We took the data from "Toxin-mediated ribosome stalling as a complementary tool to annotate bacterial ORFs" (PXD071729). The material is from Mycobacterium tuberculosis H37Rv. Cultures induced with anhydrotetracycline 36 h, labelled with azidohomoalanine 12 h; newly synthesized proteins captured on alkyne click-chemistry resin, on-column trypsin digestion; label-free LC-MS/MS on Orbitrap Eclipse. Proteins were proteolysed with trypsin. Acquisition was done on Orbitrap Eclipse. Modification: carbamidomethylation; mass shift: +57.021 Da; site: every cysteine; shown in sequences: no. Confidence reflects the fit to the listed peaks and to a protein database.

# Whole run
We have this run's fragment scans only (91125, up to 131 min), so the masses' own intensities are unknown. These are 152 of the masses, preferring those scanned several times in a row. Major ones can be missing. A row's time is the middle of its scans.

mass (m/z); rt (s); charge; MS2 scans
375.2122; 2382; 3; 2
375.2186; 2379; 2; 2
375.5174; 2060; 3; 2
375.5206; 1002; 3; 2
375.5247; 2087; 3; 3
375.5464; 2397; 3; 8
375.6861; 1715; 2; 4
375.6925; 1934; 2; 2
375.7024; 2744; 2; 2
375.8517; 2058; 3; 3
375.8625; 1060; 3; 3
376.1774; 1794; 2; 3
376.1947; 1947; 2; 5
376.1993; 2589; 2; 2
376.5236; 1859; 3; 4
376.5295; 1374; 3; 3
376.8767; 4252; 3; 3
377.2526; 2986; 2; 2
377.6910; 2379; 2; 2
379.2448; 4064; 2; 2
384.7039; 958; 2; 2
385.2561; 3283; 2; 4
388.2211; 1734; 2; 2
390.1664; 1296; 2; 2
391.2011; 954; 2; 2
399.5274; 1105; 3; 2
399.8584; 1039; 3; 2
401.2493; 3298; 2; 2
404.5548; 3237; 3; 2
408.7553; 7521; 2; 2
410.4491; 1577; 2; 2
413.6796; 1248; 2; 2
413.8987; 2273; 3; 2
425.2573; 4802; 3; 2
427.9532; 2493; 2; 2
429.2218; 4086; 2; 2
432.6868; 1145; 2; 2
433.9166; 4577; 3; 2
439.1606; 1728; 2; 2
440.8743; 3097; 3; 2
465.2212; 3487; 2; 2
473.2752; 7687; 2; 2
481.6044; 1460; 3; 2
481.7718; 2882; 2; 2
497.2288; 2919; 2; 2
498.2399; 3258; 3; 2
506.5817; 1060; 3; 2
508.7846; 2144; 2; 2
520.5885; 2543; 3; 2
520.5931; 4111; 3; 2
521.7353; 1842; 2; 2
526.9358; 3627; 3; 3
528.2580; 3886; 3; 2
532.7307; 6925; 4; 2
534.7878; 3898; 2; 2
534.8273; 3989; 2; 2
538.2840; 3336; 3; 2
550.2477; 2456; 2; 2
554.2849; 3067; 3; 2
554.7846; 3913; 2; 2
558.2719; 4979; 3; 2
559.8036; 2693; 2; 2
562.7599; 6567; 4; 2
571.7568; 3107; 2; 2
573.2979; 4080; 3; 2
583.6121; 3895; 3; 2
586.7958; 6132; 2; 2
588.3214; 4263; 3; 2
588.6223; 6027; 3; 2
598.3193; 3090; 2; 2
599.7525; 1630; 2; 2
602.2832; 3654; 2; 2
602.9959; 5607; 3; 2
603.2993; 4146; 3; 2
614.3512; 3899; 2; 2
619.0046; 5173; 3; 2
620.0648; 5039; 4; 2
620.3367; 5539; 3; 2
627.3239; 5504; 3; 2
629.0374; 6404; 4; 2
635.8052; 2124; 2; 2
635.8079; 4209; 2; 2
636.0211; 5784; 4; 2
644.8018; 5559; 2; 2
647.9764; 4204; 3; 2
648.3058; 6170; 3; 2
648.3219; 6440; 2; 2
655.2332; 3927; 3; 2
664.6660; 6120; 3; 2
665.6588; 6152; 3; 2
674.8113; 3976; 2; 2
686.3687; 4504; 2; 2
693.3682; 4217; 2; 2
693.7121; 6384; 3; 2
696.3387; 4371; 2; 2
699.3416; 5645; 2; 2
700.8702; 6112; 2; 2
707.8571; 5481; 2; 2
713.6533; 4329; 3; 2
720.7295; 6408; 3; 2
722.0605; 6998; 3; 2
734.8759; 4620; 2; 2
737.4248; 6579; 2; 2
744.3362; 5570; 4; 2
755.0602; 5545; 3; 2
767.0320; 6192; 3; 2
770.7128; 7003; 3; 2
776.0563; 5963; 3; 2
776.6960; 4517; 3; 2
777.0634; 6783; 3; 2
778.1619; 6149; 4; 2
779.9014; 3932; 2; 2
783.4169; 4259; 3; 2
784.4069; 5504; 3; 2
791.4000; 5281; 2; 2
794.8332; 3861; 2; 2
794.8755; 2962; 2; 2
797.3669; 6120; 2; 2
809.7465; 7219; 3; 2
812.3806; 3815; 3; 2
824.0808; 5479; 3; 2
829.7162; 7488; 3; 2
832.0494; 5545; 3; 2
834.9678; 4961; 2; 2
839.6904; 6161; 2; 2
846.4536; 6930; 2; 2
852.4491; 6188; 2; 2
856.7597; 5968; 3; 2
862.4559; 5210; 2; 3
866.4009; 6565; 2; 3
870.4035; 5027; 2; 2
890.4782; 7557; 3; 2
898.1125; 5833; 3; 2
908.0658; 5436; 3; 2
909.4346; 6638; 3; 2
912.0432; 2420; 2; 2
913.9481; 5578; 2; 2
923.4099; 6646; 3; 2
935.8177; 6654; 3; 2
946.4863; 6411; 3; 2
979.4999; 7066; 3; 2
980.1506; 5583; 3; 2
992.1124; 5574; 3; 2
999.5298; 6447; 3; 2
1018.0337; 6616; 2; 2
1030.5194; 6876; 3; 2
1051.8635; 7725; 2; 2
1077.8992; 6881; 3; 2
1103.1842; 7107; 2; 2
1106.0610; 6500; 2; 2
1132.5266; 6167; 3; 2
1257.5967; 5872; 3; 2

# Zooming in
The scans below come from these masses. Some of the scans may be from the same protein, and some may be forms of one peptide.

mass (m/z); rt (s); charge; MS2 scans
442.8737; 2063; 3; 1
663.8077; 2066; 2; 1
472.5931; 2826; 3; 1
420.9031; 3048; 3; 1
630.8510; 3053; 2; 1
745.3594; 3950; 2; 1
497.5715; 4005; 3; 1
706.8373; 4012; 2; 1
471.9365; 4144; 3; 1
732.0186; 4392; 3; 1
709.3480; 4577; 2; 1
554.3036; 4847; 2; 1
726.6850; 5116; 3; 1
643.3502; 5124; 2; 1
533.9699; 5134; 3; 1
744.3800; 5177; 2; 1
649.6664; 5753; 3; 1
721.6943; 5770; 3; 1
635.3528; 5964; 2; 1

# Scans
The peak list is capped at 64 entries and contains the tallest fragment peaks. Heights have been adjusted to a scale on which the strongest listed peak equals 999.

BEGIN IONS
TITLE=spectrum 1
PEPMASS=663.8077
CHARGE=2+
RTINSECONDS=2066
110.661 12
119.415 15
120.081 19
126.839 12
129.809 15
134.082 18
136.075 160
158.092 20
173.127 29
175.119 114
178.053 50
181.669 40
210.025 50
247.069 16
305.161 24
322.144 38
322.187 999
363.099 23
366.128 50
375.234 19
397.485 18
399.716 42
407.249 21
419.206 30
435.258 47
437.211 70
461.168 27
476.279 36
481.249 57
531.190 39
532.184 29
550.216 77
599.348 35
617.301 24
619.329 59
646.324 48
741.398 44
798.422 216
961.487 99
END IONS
Sequences that fit:
- SDYYGGAHTTVR - secure
Source protein: Medium/long-chain-fatty-acid--CoA ligase FadD6 (fadD6, O05307)
What each peak is: 136.075 is Imm-Y | 158.092 is y1-NH3 | 175.119 is y1 | 366.128 is b3 | 375.234 is y3 | 399.716 is y8 2+ | 476.279 is y4 | 481.249 is y9 2+ | 741.398 is y7 | 798.422 is y8 | 961.487 is y9

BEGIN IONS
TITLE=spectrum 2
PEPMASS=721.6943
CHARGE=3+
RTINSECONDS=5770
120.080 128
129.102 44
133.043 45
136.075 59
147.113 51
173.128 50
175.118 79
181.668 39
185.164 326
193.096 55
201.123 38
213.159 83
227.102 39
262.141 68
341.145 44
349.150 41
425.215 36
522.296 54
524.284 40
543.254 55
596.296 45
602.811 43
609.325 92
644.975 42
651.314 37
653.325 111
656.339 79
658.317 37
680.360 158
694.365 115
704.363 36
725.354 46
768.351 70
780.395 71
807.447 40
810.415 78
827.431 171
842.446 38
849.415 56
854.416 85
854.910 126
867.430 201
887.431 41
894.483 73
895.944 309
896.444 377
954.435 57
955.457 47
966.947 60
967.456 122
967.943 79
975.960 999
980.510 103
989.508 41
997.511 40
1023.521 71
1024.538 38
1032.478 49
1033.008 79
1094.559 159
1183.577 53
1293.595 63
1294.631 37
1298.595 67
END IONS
Sequences that fit:
- VICGNGLRPEIWDEFTTR - secure
Source protein: Medium/long-chain-fatty-acid--CoA ligase FadD6 (fadD6, O05307)
What each peak is: 120.080 is Imm-F | 133.043 is Imm-C(cam) | 175.118 is y1 | 185.164 is a2 | 213.159 is b2 | 227.102 is int(PE) | 524.284 is y4 | 653.325 is y5 | 725.354 is y11 2+ | 768.351 is y6 | 810.415 is y13 2+ | 867.430 is y14 2+ | 887.431 is y15-NH3 2+ | 895.944 is y15 2+ | 896.444 is y15 2+ 13C | 954.435 is y7 | 966.947 is y16-H2O 2+ | 967.456 is y16-NH3 2+ | 975.960 is y16 2+ | 1293.595 is y10

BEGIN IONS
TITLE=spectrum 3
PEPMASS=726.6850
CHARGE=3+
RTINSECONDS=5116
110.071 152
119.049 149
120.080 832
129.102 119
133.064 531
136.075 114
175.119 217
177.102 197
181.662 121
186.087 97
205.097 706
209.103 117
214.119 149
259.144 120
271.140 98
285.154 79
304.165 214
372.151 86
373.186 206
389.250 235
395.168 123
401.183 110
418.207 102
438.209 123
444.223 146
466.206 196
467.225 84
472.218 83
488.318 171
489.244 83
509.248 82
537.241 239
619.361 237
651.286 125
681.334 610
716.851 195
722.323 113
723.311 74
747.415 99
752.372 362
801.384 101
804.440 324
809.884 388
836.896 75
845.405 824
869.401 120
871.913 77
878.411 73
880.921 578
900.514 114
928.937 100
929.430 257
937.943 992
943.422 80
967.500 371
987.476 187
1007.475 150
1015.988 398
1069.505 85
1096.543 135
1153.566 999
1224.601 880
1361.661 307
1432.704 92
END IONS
Sequences that fit:
- FGVNAADAAHAGEYGQMVTLR - secure
Source protein: ATP-dependent 6-phosphofructokinase (pfkA, P9WID7)
What each peak is: 110.071 is Imm-H | 120.080 is Imm-F | 136.075 is Imm-Y | 175.119 is y1 | 177.102 is a2 | 186.087 is int(NA) | 205.097 is b2 | 209.103 is int(AH) | 214.119 is int(VN) | 271.140 is int(GVN) | 285.154 is int(VNA) | 304.165 is b3 | 372.151 is int(NAAD) | 389.250 is y3 | 395.168 is int(DAAH) | 401.183 is b4-NH3 | 418.207 is b4 | 472.218 is b5-NH3 | 488.318 is y4 | 489.244 is b5 | 619.361 is y5 | 681.334 is y12 2+ | 716.851 is y13 2+ | 747.415 is y6 | 752.372 is y14 2+ | 804.440 is y7 | 809.884 is y15 2+ | 836.896 is y16-NH3 2+ | 845.405 is y16 2+ | 871.913 is y17-H2O 2+ | 880.921 is y17 2+ | 928.937 is y18-H2O 2+ | 929.430 is y18-NH3 2+ | 937.943 is y18 2+ | 967.500 is y8 | 987.476 is y19 2+ | 1007.475 is b11-H2O | 1015.988 is y20 2+ | 1096.543 is y9 | 1153.566 is y10 | 1224.601 is y11 | 1361.661 is y12 | 1432.704 is y13

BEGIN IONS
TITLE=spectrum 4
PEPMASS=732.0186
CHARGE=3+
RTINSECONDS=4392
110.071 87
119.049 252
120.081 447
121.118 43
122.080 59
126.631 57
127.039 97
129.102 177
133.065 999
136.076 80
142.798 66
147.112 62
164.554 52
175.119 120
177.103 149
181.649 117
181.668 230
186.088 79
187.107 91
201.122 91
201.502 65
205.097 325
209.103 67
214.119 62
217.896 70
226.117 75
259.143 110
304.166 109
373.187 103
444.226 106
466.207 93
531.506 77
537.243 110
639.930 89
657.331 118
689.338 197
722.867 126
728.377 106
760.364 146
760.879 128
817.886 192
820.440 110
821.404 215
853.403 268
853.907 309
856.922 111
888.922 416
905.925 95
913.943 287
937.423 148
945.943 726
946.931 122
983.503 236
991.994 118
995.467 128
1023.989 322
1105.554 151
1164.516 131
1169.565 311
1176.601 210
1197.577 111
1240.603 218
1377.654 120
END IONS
Against scan 3, the neutral mass is about 16.00 Da heavier. Recurring here: that scan's b2, b3 and y1. Shifted by that mass: that scan's y7 to 820.440, y8 to 983.503, y10 to 1169.565, y11 to 1240.603, y12 to 1377.654.
Sequences that fit:
- FGVNAADAAHAGEYGQM(+15.99)VTLR - secure
Source protein: ATP-dependent 6-phosphofructokinase (pfkA, P9WID7)
What each peak is: 110.071 is Imm-H | 120.081 is Imm-F | 136.076 is Imm-Y | 175.119 is y1 | 177.103 is a2 | 186.088 is int(NA) | 201.122 is int(VT) | 205.097 is b2 | 209.103 is int(AH) | 214.119 is int(VN) | 304.166 is b3 | 657.331 is y12-CH4SO 2+ | 689.338 is y12 2+ | 728.377 is y14-CH4SO 2+ | 760.364 is y14 2+ | 817.886 is y15 2+ | 820.440 is y7 | 821.404 is y16-CH4SO 2+ | 853.403 is y16 2+ | 853.907 is y16 2+ 13C | 856.922 is y17-CH4SO 2+ | 888.922 is y17 2+ | 913.943 is y18-CH4SO 2+ | 937.423 is b10-NH3 | 945.943 is y18 2+ | 983.503 is y8 | 991.994 is y20-CH4SO 2+ | 1023.989 is y20 2+ | 1169.565 is y10 | 1176.601 is y11-CH4SO | 1240.603 is y11 | 1377.654 is y12

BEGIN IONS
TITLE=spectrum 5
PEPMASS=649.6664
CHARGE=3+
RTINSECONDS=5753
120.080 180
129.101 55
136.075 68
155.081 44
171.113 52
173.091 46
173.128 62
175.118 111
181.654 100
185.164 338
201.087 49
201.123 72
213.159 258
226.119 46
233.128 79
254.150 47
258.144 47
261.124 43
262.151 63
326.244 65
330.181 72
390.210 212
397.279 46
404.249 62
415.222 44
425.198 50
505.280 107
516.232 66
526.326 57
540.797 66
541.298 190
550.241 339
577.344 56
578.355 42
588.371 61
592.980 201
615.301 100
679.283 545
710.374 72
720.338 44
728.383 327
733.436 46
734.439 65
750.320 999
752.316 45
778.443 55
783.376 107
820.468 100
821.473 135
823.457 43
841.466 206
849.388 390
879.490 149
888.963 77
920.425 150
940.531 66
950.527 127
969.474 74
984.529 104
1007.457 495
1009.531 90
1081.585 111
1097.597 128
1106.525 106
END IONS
Sequences that fit:
- VLIAESDLVSAVAECGASR - secure
Source protein: Medium/long-chain-fatty-acid--CoA ligase FadD6 (fadD6, O05307)
What each peak is: 171.113 is int(AV) | 173.091 is int(AE-CO) | 175.118 is y1 | 185.164 is a2 | 201.087 is int(AE) | 213.159 is b2 | 258.144 is int(VSA) | 262.151 is y2 | 326.244 is b3 | 390.210 is y4 | 397.279 is b4 | 415.222 is int(SDLV) | 425.198 is y8 2+ | 526.326 is b5 | 550.241 is y5 | 679.283 is y6 | 710.374 is b7-H2O | 728.383 is b7 | 750.320 is y7 | 823.457 is b8-H2O | 841.466 is b8 | 849.388 is y8 | 920.425 is y9 | 940.531 is b9 | 1007.457 is y10 | 1106.525 is y11

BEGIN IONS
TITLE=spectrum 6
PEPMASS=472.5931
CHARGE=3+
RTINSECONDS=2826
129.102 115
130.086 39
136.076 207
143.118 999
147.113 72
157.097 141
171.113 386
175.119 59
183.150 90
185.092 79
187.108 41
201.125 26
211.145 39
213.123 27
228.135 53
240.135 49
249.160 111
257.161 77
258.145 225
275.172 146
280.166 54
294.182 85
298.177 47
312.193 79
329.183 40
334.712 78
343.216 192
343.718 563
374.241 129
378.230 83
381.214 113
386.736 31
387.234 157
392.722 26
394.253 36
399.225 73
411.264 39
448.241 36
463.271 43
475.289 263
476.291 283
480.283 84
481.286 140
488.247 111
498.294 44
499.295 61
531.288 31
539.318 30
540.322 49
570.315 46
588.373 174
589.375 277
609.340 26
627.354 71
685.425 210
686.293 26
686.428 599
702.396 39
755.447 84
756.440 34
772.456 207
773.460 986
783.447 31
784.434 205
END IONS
Sequences that fit:
- YLLNQPAKPTDR - probable
Source protein: Medium/long-chain-fatty-acid--CoA ligase FadD6 (fadD6, O05307)
What each peak is: 136.076 is Imm-Y | 175.119 is y1 | 249.160 is a2 | 392.722 is y7 2+ | 448.241 is y8-NH3 2+ | 488.247 is y4 | 570.315 is y10 2+ | 784.434 is y7
Looks chimeric with: AVSPLTVQK [z=2] - 147.113 is y1 | 171.113 is b2 | 258.145 is b3 | 275.172 is y2 | 374.241 is y3 | 475.289 is y4 | 588.373 is y5 | 685.425 is y6 | 772.456 is y7

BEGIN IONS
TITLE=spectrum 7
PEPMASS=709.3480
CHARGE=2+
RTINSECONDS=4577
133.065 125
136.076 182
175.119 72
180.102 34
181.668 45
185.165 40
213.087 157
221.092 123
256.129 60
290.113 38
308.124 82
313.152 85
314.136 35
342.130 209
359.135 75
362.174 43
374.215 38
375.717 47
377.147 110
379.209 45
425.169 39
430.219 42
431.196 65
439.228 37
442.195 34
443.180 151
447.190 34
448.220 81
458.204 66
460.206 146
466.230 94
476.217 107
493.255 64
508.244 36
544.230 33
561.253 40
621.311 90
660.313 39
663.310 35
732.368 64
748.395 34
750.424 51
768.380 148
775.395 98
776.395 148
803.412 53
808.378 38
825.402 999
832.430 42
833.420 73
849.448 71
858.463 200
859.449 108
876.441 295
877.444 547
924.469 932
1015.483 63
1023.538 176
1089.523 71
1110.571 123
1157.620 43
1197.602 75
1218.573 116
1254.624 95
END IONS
Sequences that fit:
- YGSSVVGFQNGFR - secure
Source protein: ATP-dependent 6-phosphofructokinase (pfkA, P9WID7)
What each peak is: 136.076 is Imm-Y | 175.119 is y1 | 221.092 is b2 | 290.113 is b3-H2O | 308.124 is b3 | 377.147 is b4-H2O | 379.209 is y3 | 476.217 is b5-H2O | 493.255 is y4 | 621.311 is y5 | 768.380 is y6 | 808.378 is y7-NH3 | 825.402 is y7 | 924.469 is y8 | 1023.538 is y9 | 1110.571 is y10 | 1197.602 is y11 | 1254.624 is y12

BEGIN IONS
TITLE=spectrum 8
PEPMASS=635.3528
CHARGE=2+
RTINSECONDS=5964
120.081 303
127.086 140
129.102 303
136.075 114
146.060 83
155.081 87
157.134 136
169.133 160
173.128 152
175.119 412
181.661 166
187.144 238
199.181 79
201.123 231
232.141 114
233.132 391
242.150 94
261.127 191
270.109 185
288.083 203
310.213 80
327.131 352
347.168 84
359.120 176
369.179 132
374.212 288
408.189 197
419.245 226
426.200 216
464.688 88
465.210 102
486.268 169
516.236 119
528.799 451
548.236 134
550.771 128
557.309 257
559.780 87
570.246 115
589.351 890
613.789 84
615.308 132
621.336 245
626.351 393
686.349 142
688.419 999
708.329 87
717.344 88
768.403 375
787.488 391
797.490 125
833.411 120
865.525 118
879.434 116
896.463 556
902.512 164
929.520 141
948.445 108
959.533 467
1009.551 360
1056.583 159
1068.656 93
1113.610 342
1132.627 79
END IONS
Sequences that fit:
- GVGPGDVVGIMLR - secure
Source protein: Medium/long-chain-fatty-acid--CoA ligase FadD6 (fadD6, O05307)
What each peak is: 129.102 is a2 | 175.119 is y1 | 270.109 is int(PGD) | 327.131 is int(GPGD) | 369.179 is int(PGDV) | 419.245 is y3 | 465.210 is b6-H2O | 528.799 is y10 2+ | 557.309 is y11 2+ | 589.351 is y5 | 626.351 is parent-H2O 2+ | 688.419 is y6 | 787.488 is y7 | 902.512 is y8 | 959.533 is y9 | 1056.583 is y10 | 1113.610 is y11
Looks chimeric with: M(+15.99)LIQFGFIER [z=2] - 261.127 is b2 | 374.212 is b3 | 621.336 is y5 | 768.403 is y6 | 896.463 is y7 | 1009.551 is y8

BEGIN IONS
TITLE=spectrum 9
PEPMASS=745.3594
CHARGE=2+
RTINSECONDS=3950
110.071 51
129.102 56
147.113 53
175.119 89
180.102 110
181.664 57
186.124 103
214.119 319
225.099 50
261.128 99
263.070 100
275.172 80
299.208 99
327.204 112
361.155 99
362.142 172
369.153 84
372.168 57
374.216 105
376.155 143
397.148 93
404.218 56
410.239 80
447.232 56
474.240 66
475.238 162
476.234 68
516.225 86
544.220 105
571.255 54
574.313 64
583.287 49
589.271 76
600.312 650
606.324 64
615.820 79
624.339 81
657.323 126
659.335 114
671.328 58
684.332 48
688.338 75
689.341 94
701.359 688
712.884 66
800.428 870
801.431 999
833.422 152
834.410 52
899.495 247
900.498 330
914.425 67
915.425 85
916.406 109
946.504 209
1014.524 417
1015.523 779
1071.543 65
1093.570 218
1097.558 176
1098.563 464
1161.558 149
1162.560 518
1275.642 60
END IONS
Sequences that fit:
- GDSHFICVVAEGAK - probable
Source protein: ATP-dependent 6-phosphofructokinase (pfkA, P9WID7)
What each peak is: 110.071 is Imm-H | 129.102 is y1-H2O | 147.113 is y1 | 275.172 is y3 | 369.153 is a4 | 397.148 is b4 | 404.218 is y4 | 516.225 is a5 | 544.220 is b5 | 574.313 is y6 | 615.820 is y11 2+ | 659.335 is y12 2+ | 833.422 is y8 | 916.406 is b8 | 946.504 is y9 | 1093.570 is y10

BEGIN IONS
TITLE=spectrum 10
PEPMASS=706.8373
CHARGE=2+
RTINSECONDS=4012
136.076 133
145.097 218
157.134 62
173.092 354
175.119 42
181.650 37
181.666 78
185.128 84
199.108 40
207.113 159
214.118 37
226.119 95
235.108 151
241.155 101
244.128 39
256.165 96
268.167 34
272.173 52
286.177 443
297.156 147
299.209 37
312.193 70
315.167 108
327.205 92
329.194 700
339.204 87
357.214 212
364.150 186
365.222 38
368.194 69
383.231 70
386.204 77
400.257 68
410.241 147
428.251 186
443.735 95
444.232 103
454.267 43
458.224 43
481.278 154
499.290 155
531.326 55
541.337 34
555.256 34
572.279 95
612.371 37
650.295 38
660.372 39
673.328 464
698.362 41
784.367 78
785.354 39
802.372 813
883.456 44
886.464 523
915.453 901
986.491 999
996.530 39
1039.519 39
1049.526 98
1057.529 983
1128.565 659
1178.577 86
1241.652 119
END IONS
Sequences that fit:
- YAEYPEEVSLGR - favoured
Source protein: Medium/long-chain-fatty-acid--CoA ligase FadD6 (fadD6, O05307), if the peptide is right
What each peak is: 136.076 is Imm-Y | 175.119 is y1 | 207.113 is a2 | 235.108 is b2 | 364.150 is b3 | 386.204 is y7-H2O 2+ | 443.735 is y8 2+ | 531.326 is y5 | 660.372 is y6 | 886.464 is y8 | 1049.526 is y9 | 1178.577 is y10

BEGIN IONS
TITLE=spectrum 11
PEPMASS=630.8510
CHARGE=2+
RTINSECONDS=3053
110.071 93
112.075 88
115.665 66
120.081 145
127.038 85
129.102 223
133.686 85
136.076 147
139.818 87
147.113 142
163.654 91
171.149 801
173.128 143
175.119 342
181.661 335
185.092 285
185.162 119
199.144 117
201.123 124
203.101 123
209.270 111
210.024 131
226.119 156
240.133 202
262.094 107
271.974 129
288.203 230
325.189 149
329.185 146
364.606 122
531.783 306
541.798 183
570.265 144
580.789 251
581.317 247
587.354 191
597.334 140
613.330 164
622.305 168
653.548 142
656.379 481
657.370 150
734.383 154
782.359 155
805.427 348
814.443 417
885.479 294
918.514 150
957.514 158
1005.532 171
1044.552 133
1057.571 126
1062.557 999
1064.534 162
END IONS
Sequences that fit:
- VVGSLAHTTTFK - secure
Source protein: Medium/long-chain-fatty-acid--CoA ligase FadD6 (fadD6, O05307)
What each peak is: 110.071 is Imm-H | 120.081 is Imm-F | 129.102 is y1-H2O | 147.113 is y1 | 171.149 is a2 | 199.144 is b2 | 325.189 is b4-H2O | 531.783 is y10 2+ | 581.317 is y11 2+ | 734.383 is y6 | 805.427 is y7 | 918.514 is y8 | 1005.532 is y9 | 1044.552 is y10-H2O | 1062.557 is y10

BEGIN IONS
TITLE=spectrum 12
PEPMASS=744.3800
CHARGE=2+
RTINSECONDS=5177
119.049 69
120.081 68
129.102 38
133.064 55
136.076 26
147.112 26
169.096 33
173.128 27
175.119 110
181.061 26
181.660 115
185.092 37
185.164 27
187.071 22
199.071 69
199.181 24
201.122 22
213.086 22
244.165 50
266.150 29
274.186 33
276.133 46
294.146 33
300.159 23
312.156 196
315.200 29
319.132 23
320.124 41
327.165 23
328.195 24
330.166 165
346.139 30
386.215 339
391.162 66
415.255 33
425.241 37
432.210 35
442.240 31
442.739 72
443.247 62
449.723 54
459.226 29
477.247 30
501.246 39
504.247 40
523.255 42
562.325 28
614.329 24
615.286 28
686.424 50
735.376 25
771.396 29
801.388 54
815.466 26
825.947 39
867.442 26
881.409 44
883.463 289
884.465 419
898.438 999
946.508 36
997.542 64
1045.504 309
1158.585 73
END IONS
Sequences that fit:
- ESLLFPSVNDPNR - secure
Source protein: Putative prophage phiRv2 integrase (Rv2659c, P9WMB3)
What each peak is: 120.081 is Imm-F | 173.128 is int(SL-CO) | 175.119 is y1 | 185.092 is int(PS) | 199.071 is b2-H2O | 201.122 is int(SL) | 213.086 is int(DP) | 312.156 is b3-H2O | 330.166 is b3 | 386.215 is y3 | 415.255 is a4 | 425.241 is b4-H2O | 443.247 is b4 | 449.723 is y8 2+ | 501.246 is y4 | 523.255 is y9 2+ | 615.286 is y5 | 735.376 is parent-H2O 2+ | 801.388 is y7 | 881.409 is y8-NH3 | 898.438 is y8 | 1045.504 is y9 | 1158.585 is y10

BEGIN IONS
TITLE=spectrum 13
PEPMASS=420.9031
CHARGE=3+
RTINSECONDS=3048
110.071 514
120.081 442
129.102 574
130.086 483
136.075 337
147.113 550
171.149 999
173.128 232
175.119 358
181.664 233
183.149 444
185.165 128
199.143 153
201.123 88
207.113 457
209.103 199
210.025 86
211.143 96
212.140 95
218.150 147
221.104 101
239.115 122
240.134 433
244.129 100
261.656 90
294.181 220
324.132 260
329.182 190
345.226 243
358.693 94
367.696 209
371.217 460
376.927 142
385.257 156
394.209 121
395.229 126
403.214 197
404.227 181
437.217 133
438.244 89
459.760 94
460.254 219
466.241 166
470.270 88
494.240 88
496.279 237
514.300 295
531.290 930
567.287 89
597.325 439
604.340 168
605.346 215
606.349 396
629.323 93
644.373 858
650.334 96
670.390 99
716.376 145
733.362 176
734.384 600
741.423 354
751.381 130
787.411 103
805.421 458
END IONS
The same neutral mass as scan 11, at another charge and at about the same time. The peaks in common include that scan's b2, y1, y6 and y7.
Sequences that fit:
- VVGSLAHTTTFK - secure
Source protein: Medium/long-chain-fatty-acid--CoA ligase FadD6 (fadD6, O05307)
What each peak is: 110.071 is Imm-H | 120.081 is Imm-F | 129.102 is y1-H2O | 130.086 is y1-NH3 | 147.113 is y1 | 171.149 is a2 | 199.143 is b2 | 244.129 is int(VGS) | 294.181 is y2 | 329.182 is int(GSLA) | 358.693 is y6-H2O 2+ | 367.696 is y6 2+ | 394.209 is y7-H2O 2+ | 395.229 is y3 | 403.214 is y7 2+ | 459.760 is y8 2+ | 496.279 is y4 | 597.325 is y5 | 716.376 is y6-H2O | 734.384 is y6 | 787.411 is y7-H2O | 805.421 is y7
Looks chimeric with: VPLADAVR [z=2] - 175.119 is y1 | 345.226 is y3 | 460.254 is y4 | 531.290 is y5 | 644.373 is y6 | 741.423 is y7

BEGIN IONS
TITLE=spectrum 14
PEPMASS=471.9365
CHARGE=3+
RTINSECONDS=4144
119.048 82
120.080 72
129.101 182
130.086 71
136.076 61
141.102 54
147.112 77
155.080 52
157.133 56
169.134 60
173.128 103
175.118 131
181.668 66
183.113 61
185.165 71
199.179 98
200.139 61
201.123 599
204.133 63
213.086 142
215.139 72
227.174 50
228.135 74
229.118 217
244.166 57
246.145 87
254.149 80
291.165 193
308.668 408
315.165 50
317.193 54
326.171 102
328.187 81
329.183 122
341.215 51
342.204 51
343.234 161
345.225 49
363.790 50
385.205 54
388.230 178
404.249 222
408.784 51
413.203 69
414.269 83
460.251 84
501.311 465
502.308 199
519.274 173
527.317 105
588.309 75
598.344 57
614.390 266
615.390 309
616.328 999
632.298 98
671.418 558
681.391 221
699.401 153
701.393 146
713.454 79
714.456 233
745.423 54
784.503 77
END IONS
Sequences that fit:
- AKDLVATVPDLSGK - secure
Source protein: Possible oxidoreductase (Rv2263, O53537)
What each peak is: 129.101 is y1-H2O | 130.086 is y1-NH3 | 147.112 is y1 | 183.113 is b2-NH3 | 200.139 is b2 | 204.133 is y2 | 291.165 is y3 | 308.668 is y6 2+ | 315.165 is b3 | 326.171 is int(PDL) | 404.249 is y4 | 413.203 is int(TVPD) | 519.274 is y5 | 527.317 is b5 | 616.328 is y6 | 681.391 is b7-H2O | 699.401 is b7
Looks chimeric with: DLVLSAPVK [z=2] - 229.118 is b2 | 328.187 is b3 | 343.234 is y3 | 414.269 is y4 | 614.390 is y6 | 713.454 is y7

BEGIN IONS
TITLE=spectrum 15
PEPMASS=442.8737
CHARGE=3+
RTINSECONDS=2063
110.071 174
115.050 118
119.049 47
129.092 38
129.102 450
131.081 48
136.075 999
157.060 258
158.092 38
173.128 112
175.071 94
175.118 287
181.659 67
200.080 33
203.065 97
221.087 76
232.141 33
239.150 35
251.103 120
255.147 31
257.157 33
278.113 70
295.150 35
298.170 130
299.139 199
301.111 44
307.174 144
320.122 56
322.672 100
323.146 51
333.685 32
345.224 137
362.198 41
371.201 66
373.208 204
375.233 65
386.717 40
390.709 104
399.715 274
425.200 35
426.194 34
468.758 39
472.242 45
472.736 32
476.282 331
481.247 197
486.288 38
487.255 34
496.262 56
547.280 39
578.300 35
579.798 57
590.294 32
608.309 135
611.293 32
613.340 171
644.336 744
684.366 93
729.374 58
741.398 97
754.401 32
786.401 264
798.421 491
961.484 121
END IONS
Same neutral mass as scan 1, in a different charge state and at about the same time. Recurring here: scan 1's y1, y3, y4, y7, y8, y8 2+, y9 and y9 2+.
Sequences that fit:
- SDYYGGAHTTVR - secure
Source protein: Medium/long-chain-fatty-acid--CoA ligase FadD6 (fadD6, O05307)
What each peak is: 110.071 is Imm-H | 115.050 is int(GG) | 136.075 is Imm-Y | 158.092 is y1-NH3 | 175.071 is a2 | 175.118 is y1 | 203.065 is b2 | 257.157 is y2-NH3 | 278.113 is int(YGG) | 298.170 is y5-H2O 2+ | 307.174 is y5 2+ | 323.146 is int(GGAH) | 333.685 is y6-H2O 2+ | 362.198 is y7-H2O 2+ | 371.201 is y7 2+ | 375.233 is y3 | 390.709 is y8-H2O 2+ | 399.715 is y8 2+ | 472.242 is y9-H2O 2+ | 472.736 is y9-NH3 2+ | 476.282 is y4 | 481.247 is y9 2+ | 613.340 is y5 | 741.398 is y7 | 798.421 is y8 | 961.484 is y9

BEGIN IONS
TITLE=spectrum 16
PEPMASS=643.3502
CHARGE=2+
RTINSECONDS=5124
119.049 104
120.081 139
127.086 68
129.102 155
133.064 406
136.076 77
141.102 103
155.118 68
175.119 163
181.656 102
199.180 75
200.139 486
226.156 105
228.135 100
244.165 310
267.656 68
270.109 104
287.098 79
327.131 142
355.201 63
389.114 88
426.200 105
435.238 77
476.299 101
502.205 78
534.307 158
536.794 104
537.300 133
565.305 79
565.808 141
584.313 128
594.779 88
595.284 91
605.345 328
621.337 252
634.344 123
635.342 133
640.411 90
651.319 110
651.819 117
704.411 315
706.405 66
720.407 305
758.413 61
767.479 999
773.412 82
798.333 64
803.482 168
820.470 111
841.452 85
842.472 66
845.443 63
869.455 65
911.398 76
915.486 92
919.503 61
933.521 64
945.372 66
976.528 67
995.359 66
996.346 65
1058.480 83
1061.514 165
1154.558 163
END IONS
Relative to scan 8, the neutral mass is about 15.99 Da heavier. The peaks in common include scan 8's y1. Moved by the same mass, divided by the ion's charge: scan 8's y3 to 435.238, y5 to 605.345, y6 to 704.411, y7 to 803.482, y10 2+ to 536.794.
Sequences that fit:
- GVGPGDVVGIM(+15.99)LR - secure
Source protein: Medium/long-chain-fatty-acid--CoA ligase FadD6 (fadD6, O05307)
What each peak is: 129.102 is a2 | 175.119 is y1 | 435.238 is y3 | 536.794 is y10 2+ | 537.300 is y10 2+ 13C | 565.305 is y11 2+ | 605.345 is y5 | 634.344 is parent-H2O 2+ | 640.411 is y6-CH4SO | 704.411 is y6 | 803.482 is y7

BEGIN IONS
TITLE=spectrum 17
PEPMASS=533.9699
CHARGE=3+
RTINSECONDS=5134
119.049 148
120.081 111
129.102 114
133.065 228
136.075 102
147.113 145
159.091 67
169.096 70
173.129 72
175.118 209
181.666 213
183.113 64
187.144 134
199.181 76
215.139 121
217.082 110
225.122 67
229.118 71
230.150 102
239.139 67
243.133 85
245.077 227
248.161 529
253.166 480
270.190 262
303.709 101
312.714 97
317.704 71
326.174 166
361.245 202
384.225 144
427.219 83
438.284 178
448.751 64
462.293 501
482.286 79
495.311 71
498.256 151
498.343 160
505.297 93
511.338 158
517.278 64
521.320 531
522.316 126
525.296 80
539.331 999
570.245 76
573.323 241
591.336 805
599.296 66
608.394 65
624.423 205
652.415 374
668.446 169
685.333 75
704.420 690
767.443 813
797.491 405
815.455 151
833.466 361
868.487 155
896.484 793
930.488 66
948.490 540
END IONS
Sequences that fit:
- IRPATLDELETITK - secure
Source protein: Putative prophage phiRv2 integrase (Rv2659c, P9WMB3)
What each peak is: 129.102 is y1-H2O | 147.113 is y1 | 169.096 is int(PA) | 187.144 is int(TL-CO) | 215.139 is int(TL) | 217.082 is int(DE-CO) | 225.122 is int(EL-H2O) | 229.118 is int(LD) | 230.150 is y2-H2O | 243.133 is int(EL) | 245.077 is int(DE) | 248.161 is y2 | 253.166 is b2-NH3 | 270.190 is b2 | 317.704 is b6-H2O 2+ | 361.245 is y3 | 384.225 is b7 2+ | 438.284 is b4 | 448.751 is b8 2+ | 462.293 is y4 | 498.256 is int(PATLD) | 511.338 is a5 | 521.320 is b5-H2O | 539.331 is b5 | 573.323 is y5-H2O | 591.336 is y5 | 624.423 is a6 | 652.415 is b6 | 704.420 is y6 | 767.443 is b7 | 815.455 is y7-H2O | 833.466 is y7 | 868.487 is a8 | 896.484 is b8 | 930.488 is y8-H2O | 948.490 is y8

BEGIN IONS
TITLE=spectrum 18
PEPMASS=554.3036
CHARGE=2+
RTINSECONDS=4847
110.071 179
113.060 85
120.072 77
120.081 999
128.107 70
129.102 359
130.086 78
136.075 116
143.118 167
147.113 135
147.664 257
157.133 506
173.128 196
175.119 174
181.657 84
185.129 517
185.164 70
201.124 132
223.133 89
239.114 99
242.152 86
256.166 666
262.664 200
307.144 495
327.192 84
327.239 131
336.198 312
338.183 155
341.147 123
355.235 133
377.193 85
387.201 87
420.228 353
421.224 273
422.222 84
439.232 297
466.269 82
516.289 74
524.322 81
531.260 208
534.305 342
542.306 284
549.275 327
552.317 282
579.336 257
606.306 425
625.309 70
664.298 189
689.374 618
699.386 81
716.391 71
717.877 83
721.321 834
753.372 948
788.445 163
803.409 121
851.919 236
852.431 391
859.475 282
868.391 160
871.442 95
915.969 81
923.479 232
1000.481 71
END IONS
Sequences that fit:
- ALAVFGGM(+15.99)GLR - secure
Source protein: Medium/long-chain-fatty-acid--CoA ligase FadD6 (fadD6, O05307)
What each peak is: 120.081 is Imm-F | 157.133 is a2 | 175.119 is y1 | 185.129 is b2 | 256.166 is b3 | 327.239 is a4 | 355.235 is b4 | 377.193 is y7 2+ | 542.306 is y6-CH4SO | 606.306 is y6 | 689.374 is y7-CH4SO | 699.386 is b8-CH4SO | 753.372 is y7 | 788.445 is y8-CH4SO | 859.475 is y9-CH4SO | 923.479 is y9

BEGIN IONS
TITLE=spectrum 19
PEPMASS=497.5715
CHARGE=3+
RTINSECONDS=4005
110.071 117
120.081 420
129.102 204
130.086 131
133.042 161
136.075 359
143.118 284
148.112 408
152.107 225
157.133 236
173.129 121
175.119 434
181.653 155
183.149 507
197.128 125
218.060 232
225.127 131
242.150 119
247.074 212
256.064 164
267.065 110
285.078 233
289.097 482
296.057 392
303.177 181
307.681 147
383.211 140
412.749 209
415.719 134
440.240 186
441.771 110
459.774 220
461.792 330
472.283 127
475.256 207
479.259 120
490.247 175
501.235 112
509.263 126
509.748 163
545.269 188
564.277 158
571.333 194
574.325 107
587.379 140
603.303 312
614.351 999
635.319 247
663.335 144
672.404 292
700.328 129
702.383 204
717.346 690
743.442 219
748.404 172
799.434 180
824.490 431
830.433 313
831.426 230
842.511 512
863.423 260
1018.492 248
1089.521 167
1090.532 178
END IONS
Sequences that fit:
- CGAIAGMLNYHQR - secure
Source protein: Medium/long-chain-fatty-acid--CoA ligase FadD6 (fadD6, O05307)
What each peak is: 110.071 is Imm-H | 133.042 is a1 | 136.075 is Imm-Y | 175.119 is y1 | 218.060 is b2 | 242.150 is int(GAI) | 289.097 is b3 | 303.177 is y2 | 415.719 is y6 2+ | 440.240 is y3 | 501.235 is y8-NH3 2+ | 509.748 is y8 2+ | 545.269 is y9 2+ | 603.303 is y4 | 700.328 is y5-NH3 | 717.346 is y5 | 830.433 is y6 | 1018.492 is y8 | 1089.521 is y9 | 1090.532 is y9 13C

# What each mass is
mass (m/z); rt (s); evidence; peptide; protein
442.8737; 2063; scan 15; SDYYGGAHTTVR; fadD6
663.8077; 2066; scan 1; SDYYGGAHTTVR; fadD6
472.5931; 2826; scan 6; YLLNQPAKPTDR; fadD6
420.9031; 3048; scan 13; VVGSLAHTTTFK; fadD6
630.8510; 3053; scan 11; VVGSLAHTTTFK; fadD6
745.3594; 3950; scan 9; GDSHFICVVAEGAK; pfkA
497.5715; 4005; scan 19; CGAIAGMLNYHQR; fadD6
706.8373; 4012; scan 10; YAEYPEEVSLGR (uncertain); fadD6, if the peptide is right
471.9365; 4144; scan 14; AKDLVATVPDLSGK; Possible oxidoreductase (O53537)
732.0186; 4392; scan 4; FGVNAADAAHAGEYGQM(+15.99)VTLR; pfkA
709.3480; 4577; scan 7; YGSSVVGFQNGFR; pfkA
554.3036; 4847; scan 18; ALAVFGGM(+15.99)GLR; fadD6
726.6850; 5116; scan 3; FGVNAADAAHAGEYGQMVTLR; pfkA
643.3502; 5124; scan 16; GVGPGDVVGIM(+15.99)LR; fadD6
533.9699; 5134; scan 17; IRPATLDELETITK; Rv2659c
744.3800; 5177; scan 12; ESLLFPSVNDPNR; Rv2659c
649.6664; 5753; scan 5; VLIAESDLVSAVAECGASR; fadD6
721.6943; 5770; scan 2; VICGNGLRPEIWDEFTTR; fadD6
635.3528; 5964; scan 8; GVGPGDVVGIMLR; fadD6

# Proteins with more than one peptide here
- Scans 1, 2, 5, 6, 8, 11, 13, 15, 16, 18 and 19: 8 peptides of Medium/long-chain-fatty-acid--CoA ligase FadD6 (fadD6, O05307). These scans cover residues 2-13, 93-105, 120-132, 147-165, 227-237, 302-313, 319-336 and 538-549 of its 597 residues. Scan 10 may belong here too.
- Scans 3, 4, 7 and 9: 3 peptides of ATP-dependent 6-phosphofructokinase (pfkA, P9WID7). These scans cover residues 30-42, 213-226 and 291-311 of its 343 residues.
- Scans 12 and 17: 2 peptides of Putative prophage phiRv2 integrase (Rv2659c, P9WMB3). These scans cover residues 177-190 and 278-290 of its 375 residues.